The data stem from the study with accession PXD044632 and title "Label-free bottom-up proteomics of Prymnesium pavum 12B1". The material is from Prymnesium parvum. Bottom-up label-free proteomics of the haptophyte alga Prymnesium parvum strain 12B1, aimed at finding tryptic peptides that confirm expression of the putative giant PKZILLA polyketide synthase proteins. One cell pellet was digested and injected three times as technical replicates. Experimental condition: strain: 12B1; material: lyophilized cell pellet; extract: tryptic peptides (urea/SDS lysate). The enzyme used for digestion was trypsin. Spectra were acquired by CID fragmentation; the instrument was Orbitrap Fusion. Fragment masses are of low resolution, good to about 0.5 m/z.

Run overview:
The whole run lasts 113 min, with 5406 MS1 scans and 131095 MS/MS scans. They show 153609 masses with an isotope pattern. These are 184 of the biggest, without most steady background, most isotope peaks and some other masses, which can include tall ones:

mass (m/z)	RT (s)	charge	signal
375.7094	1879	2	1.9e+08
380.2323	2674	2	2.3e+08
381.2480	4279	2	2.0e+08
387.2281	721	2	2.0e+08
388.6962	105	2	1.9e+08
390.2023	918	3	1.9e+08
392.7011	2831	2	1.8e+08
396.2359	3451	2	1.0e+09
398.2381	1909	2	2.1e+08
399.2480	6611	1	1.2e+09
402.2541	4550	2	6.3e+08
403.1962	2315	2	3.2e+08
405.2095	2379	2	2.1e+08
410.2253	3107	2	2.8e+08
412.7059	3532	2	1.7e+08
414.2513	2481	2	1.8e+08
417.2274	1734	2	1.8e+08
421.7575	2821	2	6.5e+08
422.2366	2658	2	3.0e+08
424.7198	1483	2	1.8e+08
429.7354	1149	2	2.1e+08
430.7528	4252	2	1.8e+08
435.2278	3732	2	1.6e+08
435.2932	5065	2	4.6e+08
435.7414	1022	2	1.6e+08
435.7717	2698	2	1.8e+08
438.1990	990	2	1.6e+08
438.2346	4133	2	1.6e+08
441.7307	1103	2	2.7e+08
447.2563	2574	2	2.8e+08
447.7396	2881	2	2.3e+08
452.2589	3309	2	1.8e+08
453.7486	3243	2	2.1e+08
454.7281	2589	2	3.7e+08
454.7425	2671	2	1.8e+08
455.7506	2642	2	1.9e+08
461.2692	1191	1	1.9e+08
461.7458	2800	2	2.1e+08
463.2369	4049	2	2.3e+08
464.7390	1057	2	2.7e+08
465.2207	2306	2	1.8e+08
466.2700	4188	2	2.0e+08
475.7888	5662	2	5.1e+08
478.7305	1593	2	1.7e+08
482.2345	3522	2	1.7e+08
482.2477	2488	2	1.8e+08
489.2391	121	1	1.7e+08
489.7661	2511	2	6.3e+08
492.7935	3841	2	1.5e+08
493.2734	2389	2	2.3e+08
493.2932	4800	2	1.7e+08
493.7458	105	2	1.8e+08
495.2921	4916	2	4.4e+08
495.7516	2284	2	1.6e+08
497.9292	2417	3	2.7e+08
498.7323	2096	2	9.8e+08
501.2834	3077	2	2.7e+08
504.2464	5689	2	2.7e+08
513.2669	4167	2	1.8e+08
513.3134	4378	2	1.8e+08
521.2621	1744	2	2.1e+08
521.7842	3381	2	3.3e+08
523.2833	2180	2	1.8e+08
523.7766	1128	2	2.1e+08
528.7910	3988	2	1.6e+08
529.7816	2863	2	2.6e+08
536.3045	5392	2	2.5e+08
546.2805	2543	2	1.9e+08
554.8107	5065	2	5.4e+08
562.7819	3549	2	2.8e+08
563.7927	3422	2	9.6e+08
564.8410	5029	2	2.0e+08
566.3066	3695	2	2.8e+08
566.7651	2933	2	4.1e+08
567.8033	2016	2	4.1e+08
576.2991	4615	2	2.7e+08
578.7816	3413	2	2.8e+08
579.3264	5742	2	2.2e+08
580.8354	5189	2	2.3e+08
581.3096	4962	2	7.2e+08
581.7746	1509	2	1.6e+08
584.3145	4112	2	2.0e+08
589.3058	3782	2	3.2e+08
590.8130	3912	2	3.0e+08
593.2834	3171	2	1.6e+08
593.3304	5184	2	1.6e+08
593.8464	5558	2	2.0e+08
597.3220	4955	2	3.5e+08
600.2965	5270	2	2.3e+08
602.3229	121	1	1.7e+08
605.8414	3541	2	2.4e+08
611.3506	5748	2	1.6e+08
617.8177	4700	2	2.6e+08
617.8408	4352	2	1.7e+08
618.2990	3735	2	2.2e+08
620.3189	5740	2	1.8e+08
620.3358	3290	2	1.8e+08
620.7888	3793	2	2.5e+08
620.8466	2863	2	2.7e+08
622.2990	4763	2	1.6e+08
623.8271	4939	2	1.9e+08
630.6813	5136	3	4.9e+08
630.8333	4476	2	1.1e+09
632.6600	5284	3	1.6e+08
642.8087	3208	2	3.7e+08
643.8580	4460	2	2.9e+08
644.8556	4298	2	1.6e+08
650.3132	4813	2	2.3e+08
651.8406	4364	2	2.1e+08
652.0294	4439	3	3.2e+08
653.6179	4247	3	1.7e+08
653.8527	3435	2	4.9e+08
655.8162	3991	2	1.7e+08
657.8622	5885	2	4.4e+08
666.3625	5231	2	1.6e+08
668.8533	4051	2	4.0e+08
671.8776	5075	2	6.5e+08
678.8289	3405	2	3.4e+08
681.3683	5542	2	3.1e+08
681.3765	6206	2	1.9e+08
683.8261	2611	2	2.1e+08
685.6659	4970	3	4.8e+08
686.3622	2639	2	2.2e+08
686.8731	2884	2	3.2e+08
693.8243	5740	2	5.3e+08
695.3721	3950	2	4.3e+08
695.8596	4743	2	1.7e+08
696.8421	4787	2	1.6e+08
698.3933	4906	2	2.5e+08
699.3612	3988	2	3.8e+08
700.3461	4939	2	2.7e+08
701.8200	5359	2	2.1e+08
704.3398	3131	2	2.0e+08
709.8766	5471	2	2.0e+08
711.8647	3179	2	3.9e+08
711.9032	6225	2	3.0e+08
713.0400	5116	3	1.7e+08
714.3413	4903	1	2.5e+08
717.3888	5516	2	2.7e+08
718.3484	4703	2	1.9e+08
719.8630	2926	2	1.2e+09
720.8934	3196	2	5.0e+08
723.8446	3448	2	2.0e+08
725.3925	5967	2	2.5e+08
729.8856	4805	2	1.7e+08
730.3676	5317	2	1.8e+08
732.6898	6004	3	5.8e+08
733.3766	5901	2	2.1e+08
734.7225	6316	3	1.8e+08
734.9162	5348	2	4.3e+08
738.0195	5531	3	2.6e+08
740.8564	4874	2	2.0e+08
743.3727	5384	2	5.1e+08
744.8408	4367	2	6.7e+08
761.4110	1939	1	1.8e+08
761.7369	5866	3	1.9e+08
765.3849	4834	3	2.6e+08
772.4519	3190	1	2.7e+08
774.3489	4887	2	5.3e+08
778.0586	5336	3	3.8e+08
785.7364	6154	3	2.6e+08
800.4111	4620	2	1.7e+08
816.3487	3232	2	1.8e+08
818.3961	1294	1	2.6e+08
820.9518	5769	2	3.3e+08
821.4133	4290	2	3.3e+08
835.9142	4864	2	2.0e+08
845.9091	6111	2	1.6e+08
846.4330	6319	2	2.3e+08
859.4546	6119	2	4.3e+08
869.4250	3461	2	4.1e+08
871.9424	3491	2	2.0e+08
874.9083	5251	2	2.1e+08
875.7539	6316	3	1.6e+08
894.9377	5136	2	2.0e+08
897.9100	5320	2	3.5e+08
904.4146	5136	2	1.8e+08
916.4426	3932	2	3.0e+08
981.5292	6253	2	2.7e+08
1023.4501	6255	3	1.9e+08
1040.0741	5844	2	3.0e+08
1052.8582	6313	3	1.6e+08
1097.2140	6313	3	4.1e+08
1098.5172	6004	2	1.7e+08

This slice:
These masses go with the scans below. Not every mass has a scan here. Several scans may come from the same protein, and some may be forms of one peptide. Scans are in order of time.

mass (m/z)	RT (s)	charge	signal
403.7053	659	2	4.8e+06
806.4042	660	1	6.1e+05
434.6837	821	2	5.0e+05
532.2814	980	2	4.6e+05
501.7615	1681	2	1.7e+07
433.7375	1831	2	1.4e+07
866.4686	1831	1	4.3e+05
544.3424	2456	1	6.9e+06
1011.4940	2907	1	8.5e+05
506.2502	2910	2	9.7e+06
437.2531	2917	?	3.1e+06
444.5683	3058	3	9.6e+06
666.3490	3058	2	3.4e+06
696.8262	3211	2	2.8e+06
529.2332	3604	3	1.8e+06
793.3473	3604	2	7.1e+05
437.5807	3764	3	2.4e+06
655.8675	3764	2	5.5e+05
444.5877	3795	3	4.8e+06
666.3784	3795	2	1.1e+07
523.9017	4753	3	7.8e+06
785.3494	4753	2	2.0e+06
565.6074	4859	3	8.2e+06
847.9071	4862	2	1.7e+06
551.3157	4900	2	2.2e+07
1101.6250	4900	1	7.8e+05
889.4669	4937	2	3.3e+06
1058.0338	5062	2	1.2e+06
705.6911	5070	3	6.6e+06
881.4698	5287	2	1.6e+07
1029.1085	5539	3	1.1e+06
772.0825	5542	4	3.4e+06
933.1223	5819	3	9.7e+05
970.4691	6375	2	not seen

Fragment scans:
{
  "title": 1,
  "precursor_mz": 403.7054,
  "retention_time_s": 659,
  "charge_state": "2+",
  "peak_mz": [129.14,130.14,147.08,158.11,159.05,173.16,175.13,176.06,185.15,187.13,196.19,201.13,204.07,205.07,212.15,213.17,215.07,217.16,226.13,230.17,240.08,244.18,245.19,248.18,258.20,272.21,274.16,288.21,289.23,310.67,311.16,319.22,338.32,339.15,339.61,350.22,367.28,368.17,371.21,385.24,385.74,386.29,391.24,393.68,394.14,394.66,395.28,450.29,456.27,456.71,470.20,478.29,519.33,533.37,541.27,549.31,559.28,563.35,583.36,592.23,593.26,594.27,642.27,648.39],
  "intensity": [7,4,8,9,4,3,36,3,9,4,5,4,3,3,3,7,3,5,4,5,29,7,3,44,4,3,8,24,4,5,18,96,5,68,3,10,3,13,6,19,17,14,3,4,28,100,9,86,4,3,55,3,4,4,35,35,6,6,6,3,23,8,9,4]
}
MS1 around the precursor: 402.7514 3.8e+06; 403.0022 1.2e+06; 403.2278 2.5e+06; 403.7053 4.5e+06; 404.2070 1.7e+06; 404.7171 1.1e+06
Peaks accounted for: y1 at 147.08; y2 at 248.18; y3 at 319.22; y4 at 450.29; y5 at 549.31; b2 at 258.20; b5 at 559.28; y1-18 at 129.14; b2-18 at 240.08; b4-18 at 470.20; b5-18 at 541.27; b6-18 at 642.27; b3-18 or y6^2 at 339.15; precursor-18^2 at 394.66
Peptide: EQVMATK
ID confidence: 0.99
Alternatives: none in contention

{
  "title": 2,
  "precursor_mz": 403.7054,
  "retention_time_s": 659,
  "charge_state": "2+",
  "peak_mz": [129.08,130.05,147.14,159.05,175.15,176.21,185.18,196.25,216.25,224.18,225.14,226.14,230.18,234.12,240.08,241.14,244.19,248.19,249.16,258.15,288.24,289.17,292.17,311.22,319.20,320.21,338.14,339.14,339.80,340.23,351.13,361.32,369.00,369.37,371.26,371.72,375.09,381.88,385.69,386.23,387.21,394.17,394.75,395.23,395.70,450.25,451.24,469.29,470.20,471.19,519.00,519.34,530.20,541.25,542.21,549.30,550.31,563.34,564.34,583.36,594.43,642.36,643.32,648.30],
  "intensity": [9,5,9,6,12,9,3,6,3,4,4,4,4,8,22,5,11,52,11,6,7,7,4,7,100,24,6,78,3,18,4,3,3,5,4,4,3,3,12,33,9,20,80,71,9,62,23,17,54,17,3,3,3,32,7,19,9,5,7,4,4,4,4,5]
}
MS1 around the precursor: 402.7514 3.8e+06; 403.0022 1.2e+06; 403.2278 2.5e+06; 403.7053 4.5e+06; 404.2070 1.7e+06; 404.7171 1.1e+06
The same precursor as scan 1 and at about the same time. Recurring here: that scan's b2, y1, y2, y3, y4 and y5.
Peaks accounted for: y1 at 147.14; y2 at 248.19; y3 at 319.20; y4 at 450.25; y5 at 549.30; b2 at 258.15; y1-18 at 129.08; b2-18 at 240.08; b4-18 at 470.20; b5-18 at 541.25; b6-18 at 642.36; b3-18 or y6^2 at 339.14; precursor-18^2 at 394.75; y4 isotope at 451.24; y5 isotope at 550.31
Peptide: EQVMATK
ID confidence: 0.99
Alternatives: none in contention

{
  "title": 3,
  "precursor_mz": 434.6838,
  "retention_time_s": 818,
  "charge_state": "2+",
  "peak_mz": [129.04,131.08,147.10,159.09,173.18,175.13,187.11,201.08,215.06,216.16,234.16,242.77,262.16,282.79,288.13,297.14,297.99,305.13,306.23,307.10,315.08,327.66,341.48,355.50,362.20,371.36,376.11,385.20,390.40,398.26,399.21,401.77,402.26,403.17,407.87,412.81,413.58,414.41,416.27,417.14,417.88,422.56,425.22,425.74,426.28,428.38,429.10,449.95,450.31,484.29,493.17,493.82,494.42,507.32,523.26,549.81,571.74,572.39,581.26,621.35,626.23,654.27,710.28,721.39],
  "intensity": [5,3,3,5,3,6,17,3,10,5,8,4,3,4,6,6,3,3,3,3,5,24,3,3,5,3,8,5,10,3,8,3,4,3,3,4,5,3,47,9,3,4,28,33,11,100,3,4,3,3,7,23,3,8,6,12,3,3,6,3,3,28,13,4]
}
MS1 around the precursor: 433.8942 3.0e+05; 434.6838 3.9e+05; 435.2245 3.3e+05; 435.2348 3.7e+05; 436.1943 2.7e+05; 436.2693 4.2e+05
Peaks accounted for: y1 at 175.13; y3 at 376.11; y4 at 523.26; y5 at 654.27; y5^2 at 327.66; b2 at 215.06; b4 at 493.17; a2 at 187.11; precursor-18^2 at 425.74
Peptide: DVMM(ox)SNR
ID confidence: 0.25
Alternatives: DVM(ox)MSNR - 0.20

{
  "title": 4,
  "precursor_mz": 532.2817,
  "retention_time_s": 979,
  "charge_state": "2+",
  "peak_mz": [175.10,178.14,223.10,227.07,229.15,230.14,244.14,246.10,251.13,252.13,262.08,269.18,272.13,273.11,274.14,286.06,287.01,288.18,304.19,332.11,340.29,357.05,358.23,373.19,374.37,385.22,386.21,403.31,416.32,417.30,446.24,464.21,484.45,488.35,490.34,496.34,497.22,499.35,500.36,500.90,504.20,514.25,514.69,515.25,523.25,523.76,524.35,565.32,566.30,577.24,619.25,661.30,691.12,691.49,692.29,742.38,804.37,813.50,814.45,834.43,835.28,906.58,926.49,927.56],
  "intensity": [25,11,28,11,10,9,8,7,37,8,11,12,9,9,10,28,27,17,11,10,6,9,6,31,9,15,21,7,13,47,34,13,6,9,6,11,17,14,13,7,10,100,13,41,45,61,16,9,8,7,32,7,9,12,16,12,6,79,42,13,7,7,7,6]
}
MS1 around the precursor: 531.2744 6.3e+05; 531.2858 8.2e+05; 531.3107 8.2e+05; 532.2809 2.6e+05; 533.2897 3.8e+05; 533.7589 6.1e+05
Peaks accounted for: y1 at 175.10; y2 at 274.14; y5 at 499.35; y7 at 742.38; y8 at 813.50; y9 at 926.49; b2 at 251.13; b5 at 565.32; y4-17 at 385.22; b3-18 at 304.19; a2 at 223.10; precursor-18^2 at 523.76; y8 isotope at 814.45
Peptide: HIANEPAGVR
ID confidence: 0.99
Alternatives: none in contention

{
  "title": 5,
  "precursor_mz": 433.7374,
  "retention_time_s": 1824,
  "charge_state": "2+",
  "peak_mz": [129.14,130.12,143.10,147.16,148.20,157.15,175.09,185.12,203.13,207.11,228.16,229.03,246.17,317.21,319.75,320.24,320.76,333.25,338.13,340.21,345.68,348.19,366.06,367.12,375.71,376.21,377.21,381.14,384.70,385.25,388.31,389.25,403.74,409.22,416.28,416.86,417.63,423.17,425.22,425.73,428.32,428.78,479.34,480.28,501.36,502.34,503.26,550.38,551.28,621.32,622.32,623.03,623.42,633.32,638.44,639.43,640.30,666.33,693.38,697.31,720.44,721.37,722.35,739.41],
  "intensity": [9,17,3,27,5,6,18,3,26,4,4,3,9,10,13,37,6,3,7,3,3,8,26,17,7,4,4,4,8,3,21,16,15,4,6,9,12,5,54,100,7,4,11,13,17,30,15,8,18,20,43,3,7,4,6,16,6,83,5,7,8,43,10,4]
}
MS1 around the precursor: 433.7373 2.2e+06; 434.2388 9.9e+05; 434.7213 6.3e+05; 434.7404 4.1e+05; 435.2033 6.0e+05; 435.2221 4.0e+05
Peaks accounted for: y1 at 147.16; y2 at 246.17; y3 at 317.21; y4 at 388.31; y5 at 501.36; y6 at 638.44; y6^2 at 319.75; b3 at 366.06; b4 at 479.34; b5 at 550.38; b6 at 621.32; b7 at 720.44; y1-18 at 129.14; y1-17 at 130.12; y2-18 at 228.16; b3-18 at 348.19; a3 at 338.13; precursor-18^2 at 425.22
Peptide: (ac)-GEHLAAVK
ID confidence: 0.99
Alternatives: none in contention

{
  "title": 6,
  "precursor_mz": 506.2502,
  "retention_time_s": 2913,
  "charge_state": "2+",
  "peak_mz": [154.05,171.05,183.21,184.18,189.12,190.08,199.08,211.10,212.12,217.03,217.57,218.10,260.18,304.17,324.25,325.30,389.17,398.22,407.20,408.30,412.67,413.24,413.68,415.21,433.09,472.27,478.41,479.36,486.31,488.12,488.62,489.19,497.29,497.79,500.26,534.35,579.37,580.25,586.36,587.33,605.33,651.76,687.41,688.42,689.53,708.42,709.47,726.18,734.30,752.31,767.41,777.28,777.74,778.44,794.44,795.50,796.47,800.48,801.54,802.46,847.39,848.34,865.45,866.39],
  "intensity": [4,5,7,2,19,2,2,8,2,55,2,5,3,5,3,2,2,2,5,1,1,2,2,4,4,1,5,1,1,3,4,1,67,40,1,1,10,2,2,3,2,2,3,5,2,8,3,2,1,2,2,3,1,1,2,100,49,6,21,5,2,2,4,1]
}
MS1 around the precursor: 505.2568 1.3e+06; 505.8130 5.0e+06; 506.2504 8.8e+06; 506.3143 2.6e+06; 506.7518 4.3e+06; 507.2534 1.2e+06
Peaks accounted for: y2 at 260.18; y3 at 407.20; y4 at 478.41; y5 at 579.37; y6 at 708.42; y7 at 795.50; y7^2 at 398.22; b2 at 217.03; b3 at 304.17; b4 at 433.09; b8 at 865.45; b4-18 at 415.21; b6-18 at 587.33; b8-18 at 847.39; a2 at 189.12; precursor-18^2 at 497.29; y3 isotope at 408.30; y4 isotope at 479.36; y5 isotope at 580.25; y6 isotope at 709.47; y7 isotope at 796.47; b8 isotope at 866.39
Peptide: SESETAFLK
ID confidence: 0.99
Alternatives: none in contention

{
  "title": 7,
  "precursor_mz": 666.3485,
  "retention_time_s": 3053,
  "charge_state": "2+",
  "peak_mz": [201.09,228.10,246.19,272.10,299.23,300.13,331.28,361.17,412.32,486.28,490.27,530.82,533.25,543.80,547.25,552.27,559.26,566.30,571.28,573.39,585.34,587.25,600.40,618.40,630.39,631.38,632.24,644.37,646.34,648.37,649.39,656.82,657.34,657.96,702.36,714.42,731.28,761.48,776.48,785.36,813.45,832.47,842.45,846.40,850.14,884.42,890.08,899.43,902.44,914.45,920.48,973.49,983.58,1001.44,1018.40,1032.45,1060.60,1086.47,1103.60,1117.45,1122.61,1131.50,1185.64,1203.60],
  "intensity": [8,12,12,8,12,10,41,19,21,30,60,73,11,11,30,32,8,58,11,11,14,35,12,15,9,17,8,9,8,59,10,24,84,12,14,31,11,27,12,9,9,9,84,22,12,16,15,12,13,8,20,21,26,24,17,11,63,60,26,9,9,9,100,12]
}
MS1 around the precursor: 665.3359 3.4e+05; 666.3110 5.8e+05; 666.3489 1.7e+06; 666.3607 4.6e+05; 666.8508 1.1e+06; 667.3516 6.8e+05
Peaks accounted for: y2 at 246.19; y4 at 490.27; y6 at 761.48; y9 at 1060.60; y9^2 at 530.82; y10 at 1131.50; y10^2 at 566.30; b2 at 201.09; b3 at 272.10; b6 at 571.28; b8 at 842.45; b9 at 973.49; b10 at 1086.47; b11 at 1185.64; precursor-18^2 at 657.34
Peptide: SLAPSDRDMLVK
ID confidence: 0.99
Alternatives: none in contention

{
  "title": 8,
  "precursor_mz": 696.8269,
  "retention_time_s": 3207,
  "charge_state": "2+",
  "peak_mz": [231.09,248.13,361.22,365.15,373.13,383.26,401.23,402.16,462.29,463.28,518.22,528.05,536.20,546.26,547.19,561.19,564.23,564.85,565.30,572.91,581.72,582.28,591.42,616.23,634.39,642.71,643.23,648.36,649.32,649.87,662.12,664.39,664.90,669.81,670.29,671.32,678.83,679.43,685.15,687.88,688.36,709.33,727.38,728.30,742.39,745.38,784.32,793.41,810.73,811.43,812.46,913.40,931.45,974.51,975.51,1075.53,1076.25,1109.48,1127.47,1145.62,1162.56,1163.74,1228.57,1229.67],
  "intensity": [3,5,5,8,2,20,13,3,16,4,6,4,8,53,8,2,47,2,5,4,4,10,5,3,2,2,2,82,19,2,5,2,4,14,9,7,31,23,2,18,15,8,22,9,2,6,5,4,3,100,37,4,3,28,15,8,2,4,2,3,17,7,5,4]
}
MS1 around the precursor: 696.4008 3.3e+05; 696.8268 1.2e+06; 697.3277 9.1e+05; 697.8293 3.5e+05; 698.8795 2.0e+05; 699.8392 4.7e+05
Peaks accounted for: y2 at 248.13; y3 at 361.22; y4 at 462.29; y5 at 591.42; y6 at 648.36; y7 at 811.43; y8 at 974.51; y9 at 1075.53; y10 at 1162.56; b5 at 582.28; b6 at 745.38; b8 at 931.45; y7-18 at 793.41; b4-18 at 401.23; b5-18 at 564.23; b6-18 at 727.38; b7-18 at 784.32; b8-18 at 913.40; b10-18 at 1127.47; b11-18 at 1228.57; precursor-18^2 at 687.88; y4 isotope at 463.28; y6 isotope at 649.32; b6-18 isotope at 728.30; y7 isotope at 812.46; y8 isotope at 975.51; y10 isotope at 1163.74; b11-18 isotope at 1229.67
Peptide: ETSTYYGETLTK
ID confidence: 0.99
Alternatives: none in contention

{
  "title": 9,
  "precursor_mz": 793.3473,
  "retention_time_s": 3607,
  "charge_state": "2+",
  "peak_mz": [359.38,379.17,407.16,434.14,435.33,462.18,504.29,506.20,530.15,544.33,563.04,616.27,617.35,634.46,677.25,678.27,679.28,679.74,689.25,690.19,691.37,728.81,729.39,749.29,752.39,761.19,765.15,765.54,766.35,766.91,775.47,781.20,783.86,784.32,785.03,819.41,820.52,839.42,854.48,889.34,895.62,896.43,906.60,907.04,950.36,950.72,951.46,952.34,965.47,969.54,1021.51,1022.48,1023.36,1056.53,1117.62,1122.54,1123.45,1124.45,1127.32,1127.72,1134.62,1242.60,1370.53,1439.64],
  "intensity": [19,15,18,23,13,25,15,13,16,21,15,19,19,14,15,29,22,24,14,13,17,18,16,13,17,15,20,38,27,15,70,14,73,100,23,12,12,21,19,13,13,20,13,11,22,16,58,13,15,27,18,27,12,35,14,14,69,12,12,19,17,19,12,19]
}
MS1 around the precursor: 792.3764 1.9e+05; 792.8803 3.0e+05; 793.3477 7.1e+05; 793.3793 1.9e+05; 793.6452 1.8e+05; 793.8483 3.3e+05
Peaks accounted for: y3 at 407.16; y4 at 544.33; y5 at 691.37; y6 at 854.48; y7 at 969.54; y8 at 1056.53; y10 at 1242.60; y11 at 1370.53; b5 at 530.15; b12 at 1439.64; y7-18 at 951.46; precursor-18^2 at 784.32; y7-18 isotope at 952.34
Peptide: SQQDASDYM(ox)HFLK
ID confidence: 0.99
Alternatives: none in contention

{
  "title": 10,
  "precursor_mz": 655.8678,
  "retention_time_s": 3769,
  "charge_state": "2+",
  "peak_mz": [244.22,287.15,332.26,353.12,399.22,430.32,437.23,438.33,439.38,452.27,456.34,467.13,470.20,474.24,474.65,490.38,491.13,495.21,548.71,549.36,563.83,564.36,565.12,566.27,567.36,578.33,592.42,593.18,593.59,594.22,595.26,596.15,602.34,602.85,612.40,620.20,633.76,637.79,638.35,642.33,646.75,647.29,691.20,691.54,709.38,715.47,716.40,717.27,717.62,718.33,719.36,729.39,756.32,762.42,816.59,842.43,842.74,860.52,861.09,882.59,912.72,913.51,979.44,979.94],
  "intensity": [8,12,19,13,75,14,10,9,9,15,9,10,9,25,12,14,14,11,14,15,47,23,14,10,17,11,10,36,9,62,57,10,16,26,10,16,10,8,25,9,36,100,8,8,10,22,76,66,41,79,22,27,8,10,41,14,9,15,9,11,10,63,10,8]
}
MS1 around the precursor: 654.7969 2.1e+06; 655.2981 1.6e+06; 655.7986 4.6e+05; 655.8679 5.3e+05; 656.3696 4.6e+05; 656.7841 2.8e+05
Peaks accounted for: y4 at 474.24; y5 at 602.34; y6 at 715.47; y7 at 816.59; y8 at 979.44; y8^2 at 490.38; y9^2 at 563.83; b3 at 332.26; b4 at 495.21; b6 at 709.38; b5-18 at 578.33; precursor-18^2 at 647.29
Peptide: LAFYTIKPTEK
ID confidence: 0.99
Alternatives: none in contention

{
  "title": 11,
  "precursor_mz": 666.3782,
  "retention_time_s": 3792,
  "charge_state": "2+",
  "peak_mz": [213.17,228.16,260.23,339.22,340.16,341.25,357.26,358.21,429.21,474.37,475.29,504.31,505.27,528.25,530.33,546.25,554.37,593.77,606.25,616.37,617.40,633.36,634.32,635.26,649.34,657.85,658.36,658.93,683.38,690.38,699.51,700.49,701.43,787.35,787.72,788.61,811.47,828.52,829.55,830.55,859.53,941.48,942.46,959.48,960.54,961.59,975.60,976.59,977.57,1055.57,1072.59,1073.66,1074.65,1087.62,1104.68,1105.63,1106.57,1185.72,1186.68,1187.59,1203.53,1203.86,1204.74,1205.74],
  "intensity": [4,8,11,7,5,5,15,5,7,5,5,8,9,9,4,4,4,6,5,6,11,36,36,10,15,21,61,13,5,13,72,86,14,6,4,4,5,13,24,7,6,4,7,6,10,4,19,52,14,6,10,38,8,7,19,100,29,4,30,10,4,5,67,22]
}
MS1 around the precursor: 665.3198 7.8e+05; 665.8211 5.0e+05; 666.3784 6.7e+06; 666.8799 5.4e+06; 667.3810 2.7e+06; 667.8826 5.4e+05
Peaks accounted for: y2 at 260.23; y4 at 474.37; y7 at 699.51; y8 at 828.52; y9 at 975.60; y10 at 1104.68; b2 at 228.16; b3 at 357.26; b4 at 504.31; b5 at 633.36; b7 at 787.35; b9 at 959.48; b10 at 1072.59; y8-17 at 811.47; y10-17 at 1087.62; y11-17 at 1186.68; b3-18 at 339.22; b5-17 at 616.37; b9-18 at 941.48; b9-17 at 942.46; b10-17 at 1055.57; precursor-17^2 at 658.36; b3 isotope at 358.21; y11-17 isotope at 1187.59
Peptide: KVEFEPGATIIK
ID confidence: 0.99
Alternatives: none in contention

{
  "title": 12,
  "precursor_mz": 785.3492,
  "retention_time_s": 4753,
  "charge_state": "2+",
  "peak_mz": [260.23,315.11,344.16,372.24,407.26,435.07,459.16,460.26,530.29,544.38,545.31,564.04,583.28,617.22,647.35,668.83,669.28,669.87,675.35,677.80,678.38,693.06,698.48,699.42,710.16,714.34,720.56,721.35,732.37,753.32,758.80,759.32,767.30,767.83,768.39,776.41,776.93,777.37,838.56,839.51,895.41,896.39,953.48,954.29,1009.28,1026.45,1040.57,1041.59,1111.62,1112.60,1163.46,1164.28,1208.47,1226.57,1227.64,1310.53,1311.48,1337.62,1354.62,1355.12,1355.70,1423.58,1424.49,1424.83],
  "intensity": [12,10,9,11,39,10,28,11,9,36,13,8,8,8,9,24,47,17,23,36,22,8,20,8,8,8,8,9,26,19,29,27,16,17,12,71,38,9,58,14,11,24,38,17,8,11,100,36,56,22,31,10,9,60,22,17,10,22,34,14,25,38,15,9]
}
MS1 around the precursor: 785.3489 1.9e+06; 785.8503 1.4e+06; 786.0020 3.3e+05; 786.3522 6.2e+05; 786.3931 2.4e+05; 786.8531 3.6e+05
Against scan 9, this peptide measures about 16.00 Da lighter. Recurring here: scan 9's b5, y3 and y4. Shifted by that mass: scan 9's b12 to 1423.58, y5 to 675.35, y6 to 838.56, y7 to 953.48, y8 to 1040.57.
Peaks accounted for: y2 at 260.23; y3 at 407.26; y4 at 544.38; y5 at 675.35; y6 at 838.56; y7 at 953.48; y8 at 1040.57; y9 at 1111.62; y10 at 1226.57; y11 at 1354.62; y11^2 at 677.80; b3 at 344.16; b4 at 459.16; b5 at 530.29; b6 at 617.22; b7 at 732.37; b8 at 895.41; b9 at 1026.45; b10 at 1163.46; b11 at 1310.53; b12 at 1423.58; y11-17 at 1337.62; b7-18 at 714.34; b9-17 at 1009.28; precursor-18^2 at 776.41; b4 isotope at 460.26; y4 isotope at 545.31; y6 isotope at 839.51; y7 isotope at 954.29; y8 isotope at 1041.59; y9 isotope at 1112.60; b10 isotope at 1164.28; y10 isotope at 1227.64; b11 isotope at 1311.48; b12 isotope at 1424.49
Peptide: SQQDASDYMHFLK
ID confidence: 0.99
Alternatives: none in contention

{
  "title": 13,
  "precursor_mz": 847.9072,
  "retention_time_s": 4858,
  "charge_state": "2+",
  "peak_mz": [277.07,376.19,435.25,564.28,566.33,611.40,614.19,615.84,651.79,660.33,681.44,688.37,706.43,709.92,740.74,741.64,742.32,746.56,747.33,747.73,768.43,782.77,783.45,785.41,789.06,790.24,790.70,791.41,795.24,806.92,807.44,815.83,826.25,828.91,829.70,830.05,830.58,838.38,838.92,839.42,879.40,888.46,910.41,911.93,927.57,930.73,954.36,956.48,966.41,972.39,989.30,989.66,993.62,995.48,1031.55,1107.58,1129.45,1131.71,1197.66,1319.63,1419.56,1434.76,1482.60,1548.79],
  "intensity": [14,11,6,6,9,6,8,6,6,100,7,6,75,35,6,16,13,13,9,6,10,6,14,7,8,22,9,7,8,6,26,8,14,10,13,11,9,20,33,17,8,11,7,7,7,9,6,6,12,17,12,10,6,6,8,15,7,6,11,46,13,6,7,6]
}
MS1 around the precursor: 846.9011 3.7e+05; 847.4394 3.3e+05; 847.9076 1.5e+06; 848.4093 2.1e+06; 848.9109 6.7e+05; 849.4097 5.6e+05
Peaks accounted for: y6 at 706.43; y7 at 807.44; y8 at 993.62; y9 at 1107.58; y11 at 1319.63; y11^2 at 660.33; y12^2 at 709.92; b2 at 277.07; b3 at 376.19; b7 at 888.46; b8 at 989.30; b12 at 1419.56; b13 at 1548.79; y6-18 at 688.37; b8-17 at 972.39; precursor-18^2 at 838.92
Peptide: FEVPDNWTPPVHEK
ID confidence: 0.99
Alternatives: none in contention

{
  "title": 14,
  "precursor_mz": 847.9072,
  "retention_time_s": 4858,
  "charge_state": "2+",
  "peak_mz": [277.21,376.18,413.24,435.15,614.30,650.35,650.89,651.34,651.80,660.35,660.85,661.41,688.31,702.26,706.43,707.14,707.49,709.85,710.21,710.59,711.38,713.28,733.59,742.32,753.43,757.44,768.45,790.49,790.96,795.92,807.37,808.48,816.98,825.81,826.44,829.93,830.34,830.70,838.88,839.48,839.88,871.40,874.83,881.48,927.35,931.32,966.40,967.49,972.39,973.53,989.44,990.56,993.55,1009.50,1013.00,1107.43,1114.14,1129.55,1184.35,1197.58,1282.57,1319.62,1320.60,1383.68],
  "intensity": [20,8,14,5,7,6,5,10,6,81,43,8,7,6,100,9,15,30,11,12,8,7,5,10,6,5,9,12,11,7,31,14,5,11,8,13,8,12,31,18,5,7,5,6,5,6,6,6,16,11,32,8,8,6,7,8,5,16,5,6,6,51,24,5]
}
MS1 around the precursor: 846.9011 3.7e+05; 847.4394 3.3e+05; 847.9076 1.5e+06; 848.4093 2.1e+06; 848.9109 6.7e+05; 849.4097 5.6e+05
Same precursor as scan 13 and at about the same time. Recurring here: scan 13's b8, y6, y7, y8, y9, y11, y11^2 and y12^2.
Peaks accounted for: y3 at 413.24; y6 at 706.43; y7 at 807.37; y8 at 993.55; y9 at 1107.43; y11 at 1319.62; y11^2 at 660.35; y12^2 at 709.85; b2 at 277.21; b3 at 376.18; b6 at 702.26; b8 at 989.44; b11 at 1282.57; b12^2 at 710.59; y6-18 at 688.31; y7-17 at 790.49; y11-18^2 at 651.34; b7-17 at 871.40; b8-17 at 972.39; precursor-18^2 at 838.88; y7 isotope at 808.48; b8-17 isotope at 973.53; b8 isotope at 990.56; y11 isotope at 1320.60
Peptide: FEVPDNWTPPVHEK
ID confidence: 0.99
Alternatives: none in contention

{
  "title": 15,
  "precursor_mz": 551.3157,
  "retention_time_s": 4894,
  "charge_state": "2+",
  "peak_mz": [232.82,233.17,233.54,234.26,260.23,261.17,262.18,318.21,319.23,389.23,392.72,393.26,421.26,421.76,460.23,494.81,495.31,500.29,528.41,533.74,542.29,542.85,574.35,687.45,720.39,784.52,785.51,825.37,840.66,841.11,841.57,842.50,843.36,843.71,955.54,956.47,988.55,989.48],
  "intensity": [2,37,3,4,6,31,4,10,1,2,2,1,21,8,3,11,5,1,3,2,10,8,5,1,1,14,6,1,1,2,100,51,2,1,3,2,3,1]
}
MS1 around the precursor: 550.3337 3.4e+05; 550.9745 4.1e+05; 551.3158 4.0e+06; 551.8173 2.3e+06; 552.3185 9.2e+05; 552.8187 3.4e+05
Peaks accounted for: y2 at 260.23; y3 at 389.23; y4 at 460.23; y5 at 574.35; y7 at 784.52; y7^2 at 392.72; y8 at 841.57; y8^2 at 421.26; y9 at 988.55; y9^2 at 494.81; b2 at 261.17; b3 at 318.21; b5 at 528.41; b9 at 955.54; a2 at 233.17; precursor-18^2 at 542.29; y7 isotope at 785.51; y9 isotope at 989.48
Peptide: LFGPINAEIK
ID confidence: 0.99
Alternatives: none in contention

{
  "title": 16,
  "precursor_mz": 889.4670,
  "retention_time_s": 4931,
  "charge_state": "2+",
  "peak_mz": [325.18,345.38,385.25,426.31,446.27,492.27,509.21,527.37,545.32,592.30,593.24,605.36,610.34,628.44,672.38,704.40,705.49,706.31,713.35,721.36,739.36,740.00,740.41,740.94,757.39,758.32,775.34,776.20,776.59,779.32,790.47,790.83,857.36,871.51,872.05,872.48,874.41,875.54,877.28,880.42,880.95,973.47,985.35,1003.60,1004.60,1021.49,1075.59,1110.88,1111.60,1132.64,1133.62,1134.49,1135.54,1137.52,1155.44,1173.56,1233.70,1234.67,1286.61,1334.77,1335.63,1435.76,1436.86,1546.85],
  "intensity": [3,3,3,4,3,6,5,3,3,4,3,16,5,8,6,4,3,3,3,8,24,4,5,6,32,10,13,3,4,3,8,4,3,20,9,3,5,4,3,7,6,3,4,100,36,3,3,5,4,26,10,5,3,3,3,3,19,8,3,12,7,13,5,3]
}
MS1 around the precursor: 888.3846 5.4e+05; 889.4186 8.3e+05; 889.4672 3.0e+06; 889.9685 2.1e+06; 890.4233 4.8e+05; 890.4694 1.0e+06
Peaks accounted for: y3 at 345.38; y4 at 492.27; y5 at 605.36; y6 at 704.40; y9 at 1003.60; y10 at 1132.64; y11 at 1233.70; y12 at 1334.77; y13 at 1435.76; b6 at 545.32; b8 at 775.34; b9 at 872.48; b10 at 973.47; b12 at 1173.56; b13 at 1286.61; b15 at 1546.85; b4-18 at 325.18; b5-18 at 426.31; b6-18 at 527.37; b7-18 at 628.44; b8-18 at 757.39; b8-18 isotope at 758.32; b8 isotope at 776.20; y9 isotope at 1004.60; y10 isotope at 1133.62; y11 isotope at 1234.67; y12 isotope at 1335.63; y13 isotope at 1436.86
Peptide: AATVTTTEPTTVLM(ox)LGR
ID confidence: 0.99
Alternatives: none in contention

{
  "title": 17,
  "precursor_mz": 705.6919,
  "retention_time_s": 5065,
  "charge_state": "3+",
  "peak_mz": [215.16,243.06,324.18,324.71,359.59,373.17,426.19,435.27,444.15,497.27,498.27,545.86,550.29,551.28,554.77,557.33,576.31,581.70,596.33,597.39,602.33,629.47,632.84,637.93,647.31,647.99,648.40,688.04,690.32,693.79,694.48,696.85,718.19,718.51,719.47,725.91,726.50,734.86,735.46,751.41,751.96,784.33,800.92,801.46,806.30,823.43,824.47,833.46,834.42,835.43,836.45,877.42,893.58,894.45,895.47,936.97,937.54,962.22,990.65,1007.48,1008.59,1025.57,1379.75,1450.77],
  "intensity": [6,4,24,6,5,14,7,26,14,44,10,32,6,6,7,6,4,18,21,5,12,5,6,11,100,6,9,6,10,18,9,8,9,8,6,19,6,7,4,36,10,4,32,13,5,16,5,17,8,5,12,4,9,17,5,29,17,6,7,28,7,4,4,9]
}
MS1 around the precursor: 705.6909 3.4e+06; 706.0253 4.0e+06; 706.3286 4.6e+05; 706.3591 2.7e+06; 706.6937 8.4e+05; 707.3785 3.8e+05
Peaks accounted for: y3 at 435.27; y4 at 550.29; y5 at 647.31; y5^2 at 324.18; y6 at 718.19; y7 at 833.46; y9^2 at 545.86; y10^2 at 602.33; y11^2 at 637.93; y12^2 at 694.48; y13^2 at 751.41; y14^2 at 800.92; y15^2 at 836.45; y16^2 at 893.58; y17^2 at 936.97; b2 at 243.06; b4 at 444.15; b10 at 1025.57; b14^2 at 734.86; b4-18 at 426.19; b5-18 at 497.27; b8-18 at 823.43; b9-18 at 894.45; b10-18 at 1007.48; b12-18^2 at 632.84; b13-18 at 1379.75; b13-18^2 at 690.32; b14-18 at 1450.77; b14-18^2 at 725.91; a2 at 215.16; b6-18 or y16^3 at 596.33; y7 isotope at 834.42
Peptide: ELSNAVNLAIKEDAPDPYR
ID confidence: 0.99
Alternatives: none in contention

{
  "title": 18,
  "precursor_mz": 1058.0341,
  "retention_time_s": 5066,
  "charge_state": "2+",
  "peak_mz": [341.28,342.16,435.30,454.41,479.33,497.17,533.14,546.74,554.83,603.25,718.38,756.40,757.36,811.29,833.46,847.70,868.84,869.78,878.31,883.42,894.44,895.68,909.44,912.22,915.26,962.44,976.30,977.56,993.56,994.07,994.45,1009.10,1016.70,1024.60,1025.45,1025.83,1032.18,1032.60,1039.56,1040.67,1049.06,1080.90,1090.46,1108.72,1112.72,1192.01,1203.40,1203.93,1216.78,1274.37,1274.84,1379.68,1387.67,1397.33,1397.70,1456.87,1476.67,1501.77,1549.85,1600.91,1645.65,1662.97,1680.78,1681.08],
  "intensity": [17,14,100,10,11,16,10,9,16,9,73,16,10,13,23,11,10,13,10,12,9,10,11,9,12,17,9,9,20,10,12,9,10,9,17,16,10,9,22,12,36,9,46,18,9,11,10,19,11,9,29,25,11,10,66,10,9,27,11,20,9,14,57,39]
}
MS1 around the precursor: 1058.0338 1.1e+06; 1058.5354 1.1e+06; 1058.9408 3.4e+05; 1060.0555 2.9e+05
The same neutral mass as scan 17, at another charge and at about the same time. The peaks in common include that scan's b10, y3, y6 and y7.
Peaks accounted for: y3 at 435.30; y6 at 718.38; y7 at 833.46; y8 at 962.44; y9 at 1090.46; y10 at 1203.40; y11 at 1274.84; y12 at 1387.67; y13 at 1501.77; y14 at 1600.91; y18^2 at 993.56; b10 at 1025.45; b13 at 1397.70; b16 at 1680.78; b5-18 at 497.17; b9-18 at 894.44; b13-18 at 1379.68; b16-18 at 1662.97; precursor-18^2 at 1049.06
Peptide: ELSNAVNLAIKEDAPDPYR
ID confidence: 0.98
Alternatives: none in contention

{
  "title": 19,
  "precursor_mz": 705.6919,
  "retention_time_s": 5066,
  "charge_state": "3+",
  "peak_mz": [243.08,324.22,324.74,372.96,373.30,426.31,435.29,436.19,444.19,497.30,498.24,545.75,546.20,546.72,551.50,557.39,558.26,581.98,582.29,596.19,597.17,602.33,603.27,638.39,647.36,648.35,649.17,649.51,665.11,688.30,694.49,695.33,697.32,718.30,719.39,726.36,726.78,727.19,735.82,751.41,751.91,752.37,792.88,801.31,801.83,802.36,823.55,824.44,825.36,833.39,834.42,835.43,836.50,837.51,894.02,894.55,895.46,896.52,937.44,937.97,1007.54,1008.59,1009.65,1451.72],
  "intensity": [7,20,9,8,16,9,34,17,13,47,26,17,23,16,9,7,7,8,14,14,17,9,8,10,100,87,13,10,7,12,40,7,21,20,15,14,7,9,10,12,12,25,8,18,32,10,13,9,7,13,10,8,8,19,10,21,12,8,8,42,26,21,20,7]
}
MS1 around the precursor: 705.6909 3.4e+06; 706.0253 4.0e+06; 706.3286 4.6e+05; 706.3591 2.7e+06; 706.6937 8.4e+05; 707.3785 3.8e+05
The same precursor as scan 17 and at about the same time. Shared peaks include that scan's y7, y9^2, y10^2, y12^2, y13^2, y14^2, y15^2 and y17^2.
Peaks accounted for: y3 at 435.29; y5 at 647.36; y5^2 at 324.22; y6 at 718.30; y7 at 833.39; y9^2 at 546.20; y10^2 at 602.33; y12^2 at 694.49; y13^2 at 751.41; y14^2 at 801.31; y15^2 at 836.50; y17^2 at 937.44; b2 at 243.08; b4 at 444.19; b4-18 at 426.31; b5-18 at 497.30; b8-18 at 823.55; b9-18 at 894.55; b10-18 at 1007.54; b14-17 at 1451.72; y16^3 or b6-18 at 596.19; b9-18 isotope at 895.46; b10-18 isotope at 1008.59
Peptide: ELSNAVNLAIKEDAPDPYR
ID confidence: 0.99
Alternatives: none in contention

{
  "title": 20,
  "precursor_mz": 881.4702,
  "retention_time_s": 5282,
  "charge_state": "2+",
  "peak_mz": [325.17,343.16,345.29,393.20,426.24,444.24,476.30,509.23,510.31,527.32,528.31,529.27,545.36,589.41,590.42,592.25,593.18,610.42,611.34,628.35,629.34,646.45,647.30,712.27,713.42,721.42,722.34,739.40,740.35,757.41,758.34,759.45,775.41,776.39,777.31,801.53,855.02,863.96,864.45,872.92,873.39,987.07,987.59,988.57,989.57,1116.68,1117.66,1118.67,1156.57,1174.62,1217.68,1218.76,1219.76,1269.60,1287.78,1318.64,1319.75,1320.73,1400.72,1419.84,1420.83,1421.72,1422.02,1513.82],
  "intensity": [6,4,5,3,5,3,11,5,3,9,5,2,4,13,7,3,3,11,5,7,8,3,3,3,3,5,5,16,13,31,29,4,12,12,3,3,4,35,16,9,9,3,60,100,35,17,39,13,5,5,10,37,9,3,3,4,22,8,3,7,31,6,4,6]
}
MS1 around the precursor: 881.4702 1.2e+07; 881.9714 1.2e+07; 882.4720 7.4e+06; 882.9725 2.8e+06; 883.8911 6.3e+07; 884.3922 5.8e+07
Against scan 16, this peptide measures about 15.99 Da lighter. Recurring here: scan 16's b6, b8 and y3. Moved by the same mass: scan 16's y4 to 476.30, y5 to 589.41, y9 to 987.59, y10 to 1116.68, y11 to 1217.68.
Peaks accounted for: y3 at 345.29; y4 at 476.30; y5 at 589.41; y9 at 987.59; y10 at 1116.68; y11 at 1217.68; y12 at 1318.64; y13 at 1419.84; b4 at 343.16; b5 at 444.24; b6 at 545.36; b7 at 646.45; b8 at 775.41; b4-18 at 325.17; b5-18 at 426.24; b6-18 at 527.32; b7-18 at 628.35; b7-17 at 629.34; b8-18 at 757.41; b12-17 at 1156.57; b14-17 at 1400.72; b15-17 at 1513.82
Peptide: AATVTTTEPTTVLMLGR
ID confidence: 0.99
Alternatives: none in contention

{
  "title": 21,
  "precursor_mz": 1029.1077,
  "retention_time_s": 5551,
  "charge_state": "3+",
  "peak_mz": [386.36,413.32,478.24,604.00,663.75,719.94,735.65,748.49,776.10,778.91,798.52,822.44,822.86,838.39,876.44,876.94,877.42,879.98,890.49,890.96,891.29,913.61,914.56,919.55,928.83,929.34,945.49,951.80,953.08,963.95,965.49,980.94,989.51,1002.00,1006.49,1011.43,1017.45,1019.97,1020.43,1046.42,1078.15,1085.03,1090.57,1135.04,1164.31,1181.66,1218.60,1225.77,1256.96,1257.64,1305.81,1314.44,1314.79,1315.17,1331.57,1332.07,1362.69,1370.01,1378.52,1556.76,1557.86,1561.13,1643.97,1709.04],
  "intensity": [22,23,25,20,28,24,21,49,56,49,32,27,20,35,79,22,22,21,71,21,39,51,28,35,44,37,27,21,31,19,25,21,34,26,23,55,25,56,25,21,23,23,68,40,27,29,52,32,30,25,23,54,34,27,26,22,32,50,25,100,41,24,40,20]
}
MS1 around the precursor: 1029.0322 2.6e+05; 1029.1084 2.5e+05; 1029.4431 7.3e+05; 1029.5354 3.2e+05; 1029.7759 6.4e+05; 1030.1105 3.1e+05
Peaks accounted for: y7 at 798.52; y8 at 913.61; y10 at 1181.66; y17^2 at 1019.97; y19^2 at 1135.04; y21^2 at 1256.96; y21^3 at 838.39; y22^2 at 1314.44; y22^3 at 876.94; y23^2 at 1378.52; y23^3 at 919.55; b16^2 at 953.08; y8 isotope at 914.56
Peptide: DLTQDDEDDEDEIIEEHMDVPAMKPR
ID confidence: 0.90
Alternatives: none in contention

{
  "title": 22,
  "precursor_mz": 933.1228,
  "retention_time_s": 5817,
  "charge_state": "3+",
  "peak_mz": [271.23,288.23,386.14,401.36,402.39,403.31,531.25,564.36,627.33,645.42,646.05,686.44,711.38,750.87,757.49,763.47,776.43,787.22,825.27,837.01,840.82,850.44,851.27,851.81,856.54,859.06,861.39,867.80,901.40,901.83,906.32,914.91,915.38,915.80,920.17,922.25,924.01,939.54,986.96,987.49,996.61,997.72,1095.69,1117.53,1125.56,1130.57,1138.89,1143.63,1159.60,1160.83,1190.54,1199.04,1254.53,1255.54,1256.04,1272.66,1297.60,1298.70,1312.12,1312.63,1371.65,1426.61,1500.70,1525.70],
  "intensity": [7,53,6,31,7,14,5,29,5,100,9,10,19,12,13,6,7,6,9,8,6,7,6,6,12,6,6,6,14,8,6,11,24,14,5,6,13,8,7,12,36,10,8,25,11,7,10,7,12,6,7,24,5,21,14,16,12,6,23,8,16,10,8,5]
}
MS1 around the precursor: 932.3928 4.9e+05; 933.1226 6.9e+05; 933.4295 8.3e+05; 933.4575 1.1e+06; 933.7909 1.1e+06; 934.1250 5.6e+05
Peaks accounted for: y2 at 288.23; y3 at 401.36; y4 at 564.36; y5 at 711.38; y7 at 939.54; y8 at 996.61; y9 at 1125.56; y11 at 1297.60; y12 at 1426.61; y13 at 1525.70; y13^2 at 763.47; b10 at 1159.60; b11 at 1272.66; b12 at 1371.65; b12^2 at 686.44; b13 at 1500.70; b13^2 at 750.87; b15^2 at 837.01; b16^2 at 901.40; b18^2 at 986.96; b20^2 at 1117.53; b21^2 at 1199.04; b22^2 at 1256.04; b23^2 at 1312.12; y2-17 at 271.23; b8-17 at 915.38; a7 at 776.43; y3 isotope at 402.39; y11 isotope at 1298.70
Peptide: EVEYPADKNIIVEGDEGNNFYIIR
ID confidence: 0.99
Alternatives: none in contention

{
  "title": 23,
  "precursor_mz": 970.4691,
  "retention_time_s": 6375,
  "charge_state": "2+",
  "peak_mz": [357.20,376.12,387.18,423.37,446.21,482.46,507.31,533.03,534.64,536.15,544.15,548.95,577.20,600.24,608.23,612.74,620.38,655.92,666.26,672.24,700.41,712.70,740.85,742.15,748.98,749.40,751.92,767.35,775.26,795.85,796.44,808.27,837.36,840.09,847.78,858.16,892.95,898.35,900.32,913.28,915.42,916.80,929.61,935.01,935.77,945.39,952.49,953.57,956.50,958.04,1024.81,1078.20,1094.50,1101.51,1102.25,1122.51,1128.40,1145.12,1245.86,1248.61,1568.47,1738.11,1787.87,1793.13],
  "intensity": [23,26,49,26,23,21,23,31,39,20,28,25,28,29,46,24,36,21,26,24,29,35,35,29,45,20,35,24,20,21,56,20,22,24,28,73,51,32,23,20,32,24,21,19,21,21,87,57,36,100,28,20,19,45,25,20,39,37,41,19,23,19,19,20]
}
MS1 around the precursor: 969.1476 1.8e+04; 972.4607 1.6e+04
Peaks accounted for: none
Peptide: unidentified

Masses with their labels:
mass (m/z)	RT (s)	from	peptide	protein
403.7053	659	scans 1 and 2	EQVMATK	Cyclic nucleotide-binding domain-containing protein (A0AB34J013)
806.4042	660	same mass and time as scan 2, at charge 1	EQVMATK	Cyclic nucleotide-binding domain-containing protein (A0AB34J013)
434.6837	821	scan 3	DVMM(ox)SNR (only a guess)	Cyclic nucleotide-binding domain-containing protein (A0AB34J013), if the peptide is right
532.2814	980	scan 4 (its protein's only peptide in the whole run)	HIANEPAGVR	Amine oxidase (A0AB34J1C7) (rests on one peptide)
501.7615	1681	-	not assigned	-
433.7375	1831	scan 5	(ac)-GEHLAAVK	Cyclic nucleotide-binding domain-containing protein (A0AB34J013)
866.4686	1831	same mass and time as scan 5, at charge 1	(ac)-GEHLAAVK	Cyclic nucleotide-binding domain-containing protein (A0AB34J013)
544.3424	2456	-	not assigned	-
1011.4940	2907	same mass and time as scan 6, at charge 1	SESETAFLK	Cyclic nucleotide-binding domain-containing protein (A0AB34J013)
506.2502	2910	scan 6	SESETAFLK	Cyclic nucleotide-binding domain-containing protein (A0AB34J013)
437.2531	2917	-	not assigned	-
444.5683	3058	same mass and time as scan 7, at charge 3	SLAPSDRDMLVK	Cyclic nucleotide-binding domain-containing protein (A0AB34J013)
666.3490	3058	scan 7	SLAPSDRDMLVK	Cyclic nucleotide-binding domain-containing protein (A0AB34J013)
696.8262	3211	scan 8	ETSTYYGETLTK	Uncharacterized protein (A0AB34IS84)
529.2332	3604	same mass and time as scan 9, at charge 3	SQQDASDYM(ox)HFLK	Cyclic nucleotide-binding domain-containing protein (A0AB34J013)
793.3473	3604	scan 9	SQQDASDYM(ox)HFLK	Cyclic nucleotide-binding domain-containing protein (A0AB34J013)
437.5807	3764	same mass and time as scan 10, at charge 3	LAFYTIKPTEK	Uncharacterized protein (A0AB34IS84)
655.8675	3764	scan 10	LAFYTIKPTEK	Uncharacterized protein (A0AB34IS84)
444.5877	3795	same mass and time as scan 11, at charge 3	KVEFEPGATIIK	Cyclic nucleotide-binding domain-containing protein (A0AB34J013)
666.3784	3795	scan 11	KVEFEPGATIIK	Cyclic nucleotide-binding domain-containing protein (A0AB34J013)
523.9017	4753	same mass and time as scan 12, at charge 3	SQQDASDYMHFLK	Cyclic nucleotide-binding domain-containing protein (A0AB34J013)
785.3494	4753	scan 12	SQQDASDYMHFLK	Cyclic nucleotide-binding domain-containing protein (A0AB34J013)
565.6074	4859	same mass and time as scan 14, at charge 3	FEVPDNWTPPVHEK	Cyclic nucleotide-binding domain-containing protein (A0AB34J013)
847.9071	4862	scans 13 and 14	FEVPDNWTPPVHEK	Cyclic nucleotide-binding domain-containing protein (A0AB34J013)
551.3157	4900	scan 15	LFGPINAEIK	Cyclic nucleotide-binding domain-containing protein (A0AB34J013)
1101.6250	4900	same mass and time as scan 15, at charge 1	LFGPINAEIK	Cyclic nucleotide-binding domain-containing protein (A0AB34J013)
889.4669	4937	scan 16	AATVTTTEPTTVLM(ox)LGR	Cyclic nucleotide-binding domain-containing protein (A0AB34J013)
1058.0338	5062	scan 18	ELSNAVNLAIKEDAPDPYR	Cyclic nucleotide-binding domain-containing protein (A0AB34J013)
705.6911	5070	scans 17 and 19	ELSNAVNLAIKEDAPDPYR	Cyclic nucleotide-binding domain-containing protein (A0AB34J013)
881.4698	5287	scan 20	AATVTTTEPTTVLMLGR	Cyclic nucleotide-binding domain-containing protein (A0AB34J013)
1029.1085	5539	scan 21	DLTQDDEDDEDEIIEEHMDVPAMKPR	Cyclic nucleotide-binding domain-containing protein (A0AB34J013)
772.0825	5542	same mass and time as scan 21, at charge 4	DLTQDDEDDEDEIIEEHMDVPAMKPR	Cyclic nucleotide-binding domain-containing protein (A0AB34J013)
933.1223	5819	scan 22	EVEYPADKNIIVEGDEGNNFYIIR	Cyclic nucleotide-binding domain-containing protein (A0AB34J013)
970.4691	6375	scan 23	not assigned	-

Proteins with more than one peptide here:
- Scans 1, 2, 5, 6, 7, 9, 11, 12, 13, 14, 15, 16, 17, 18, 19, 20, 21 and 22: 12 peptides of Cyclic nucleotide-binding domain-containing protein (AB1Y20_006980, A0AB34J013). These scans cover residues 2-9, 20-38, 46-71, 75-104, 115-126, 130-141, 217-229, 251-274, 309-325 and 331-340 of its 348 residues. Scan 3 may belong here too.
- Scans 8 and 10: 2 peptides of Uncharacterized protein (AB1Y20_008689, A0AB34IS84). These scans cover residues 30-41 and 53-63 of its 216 residues.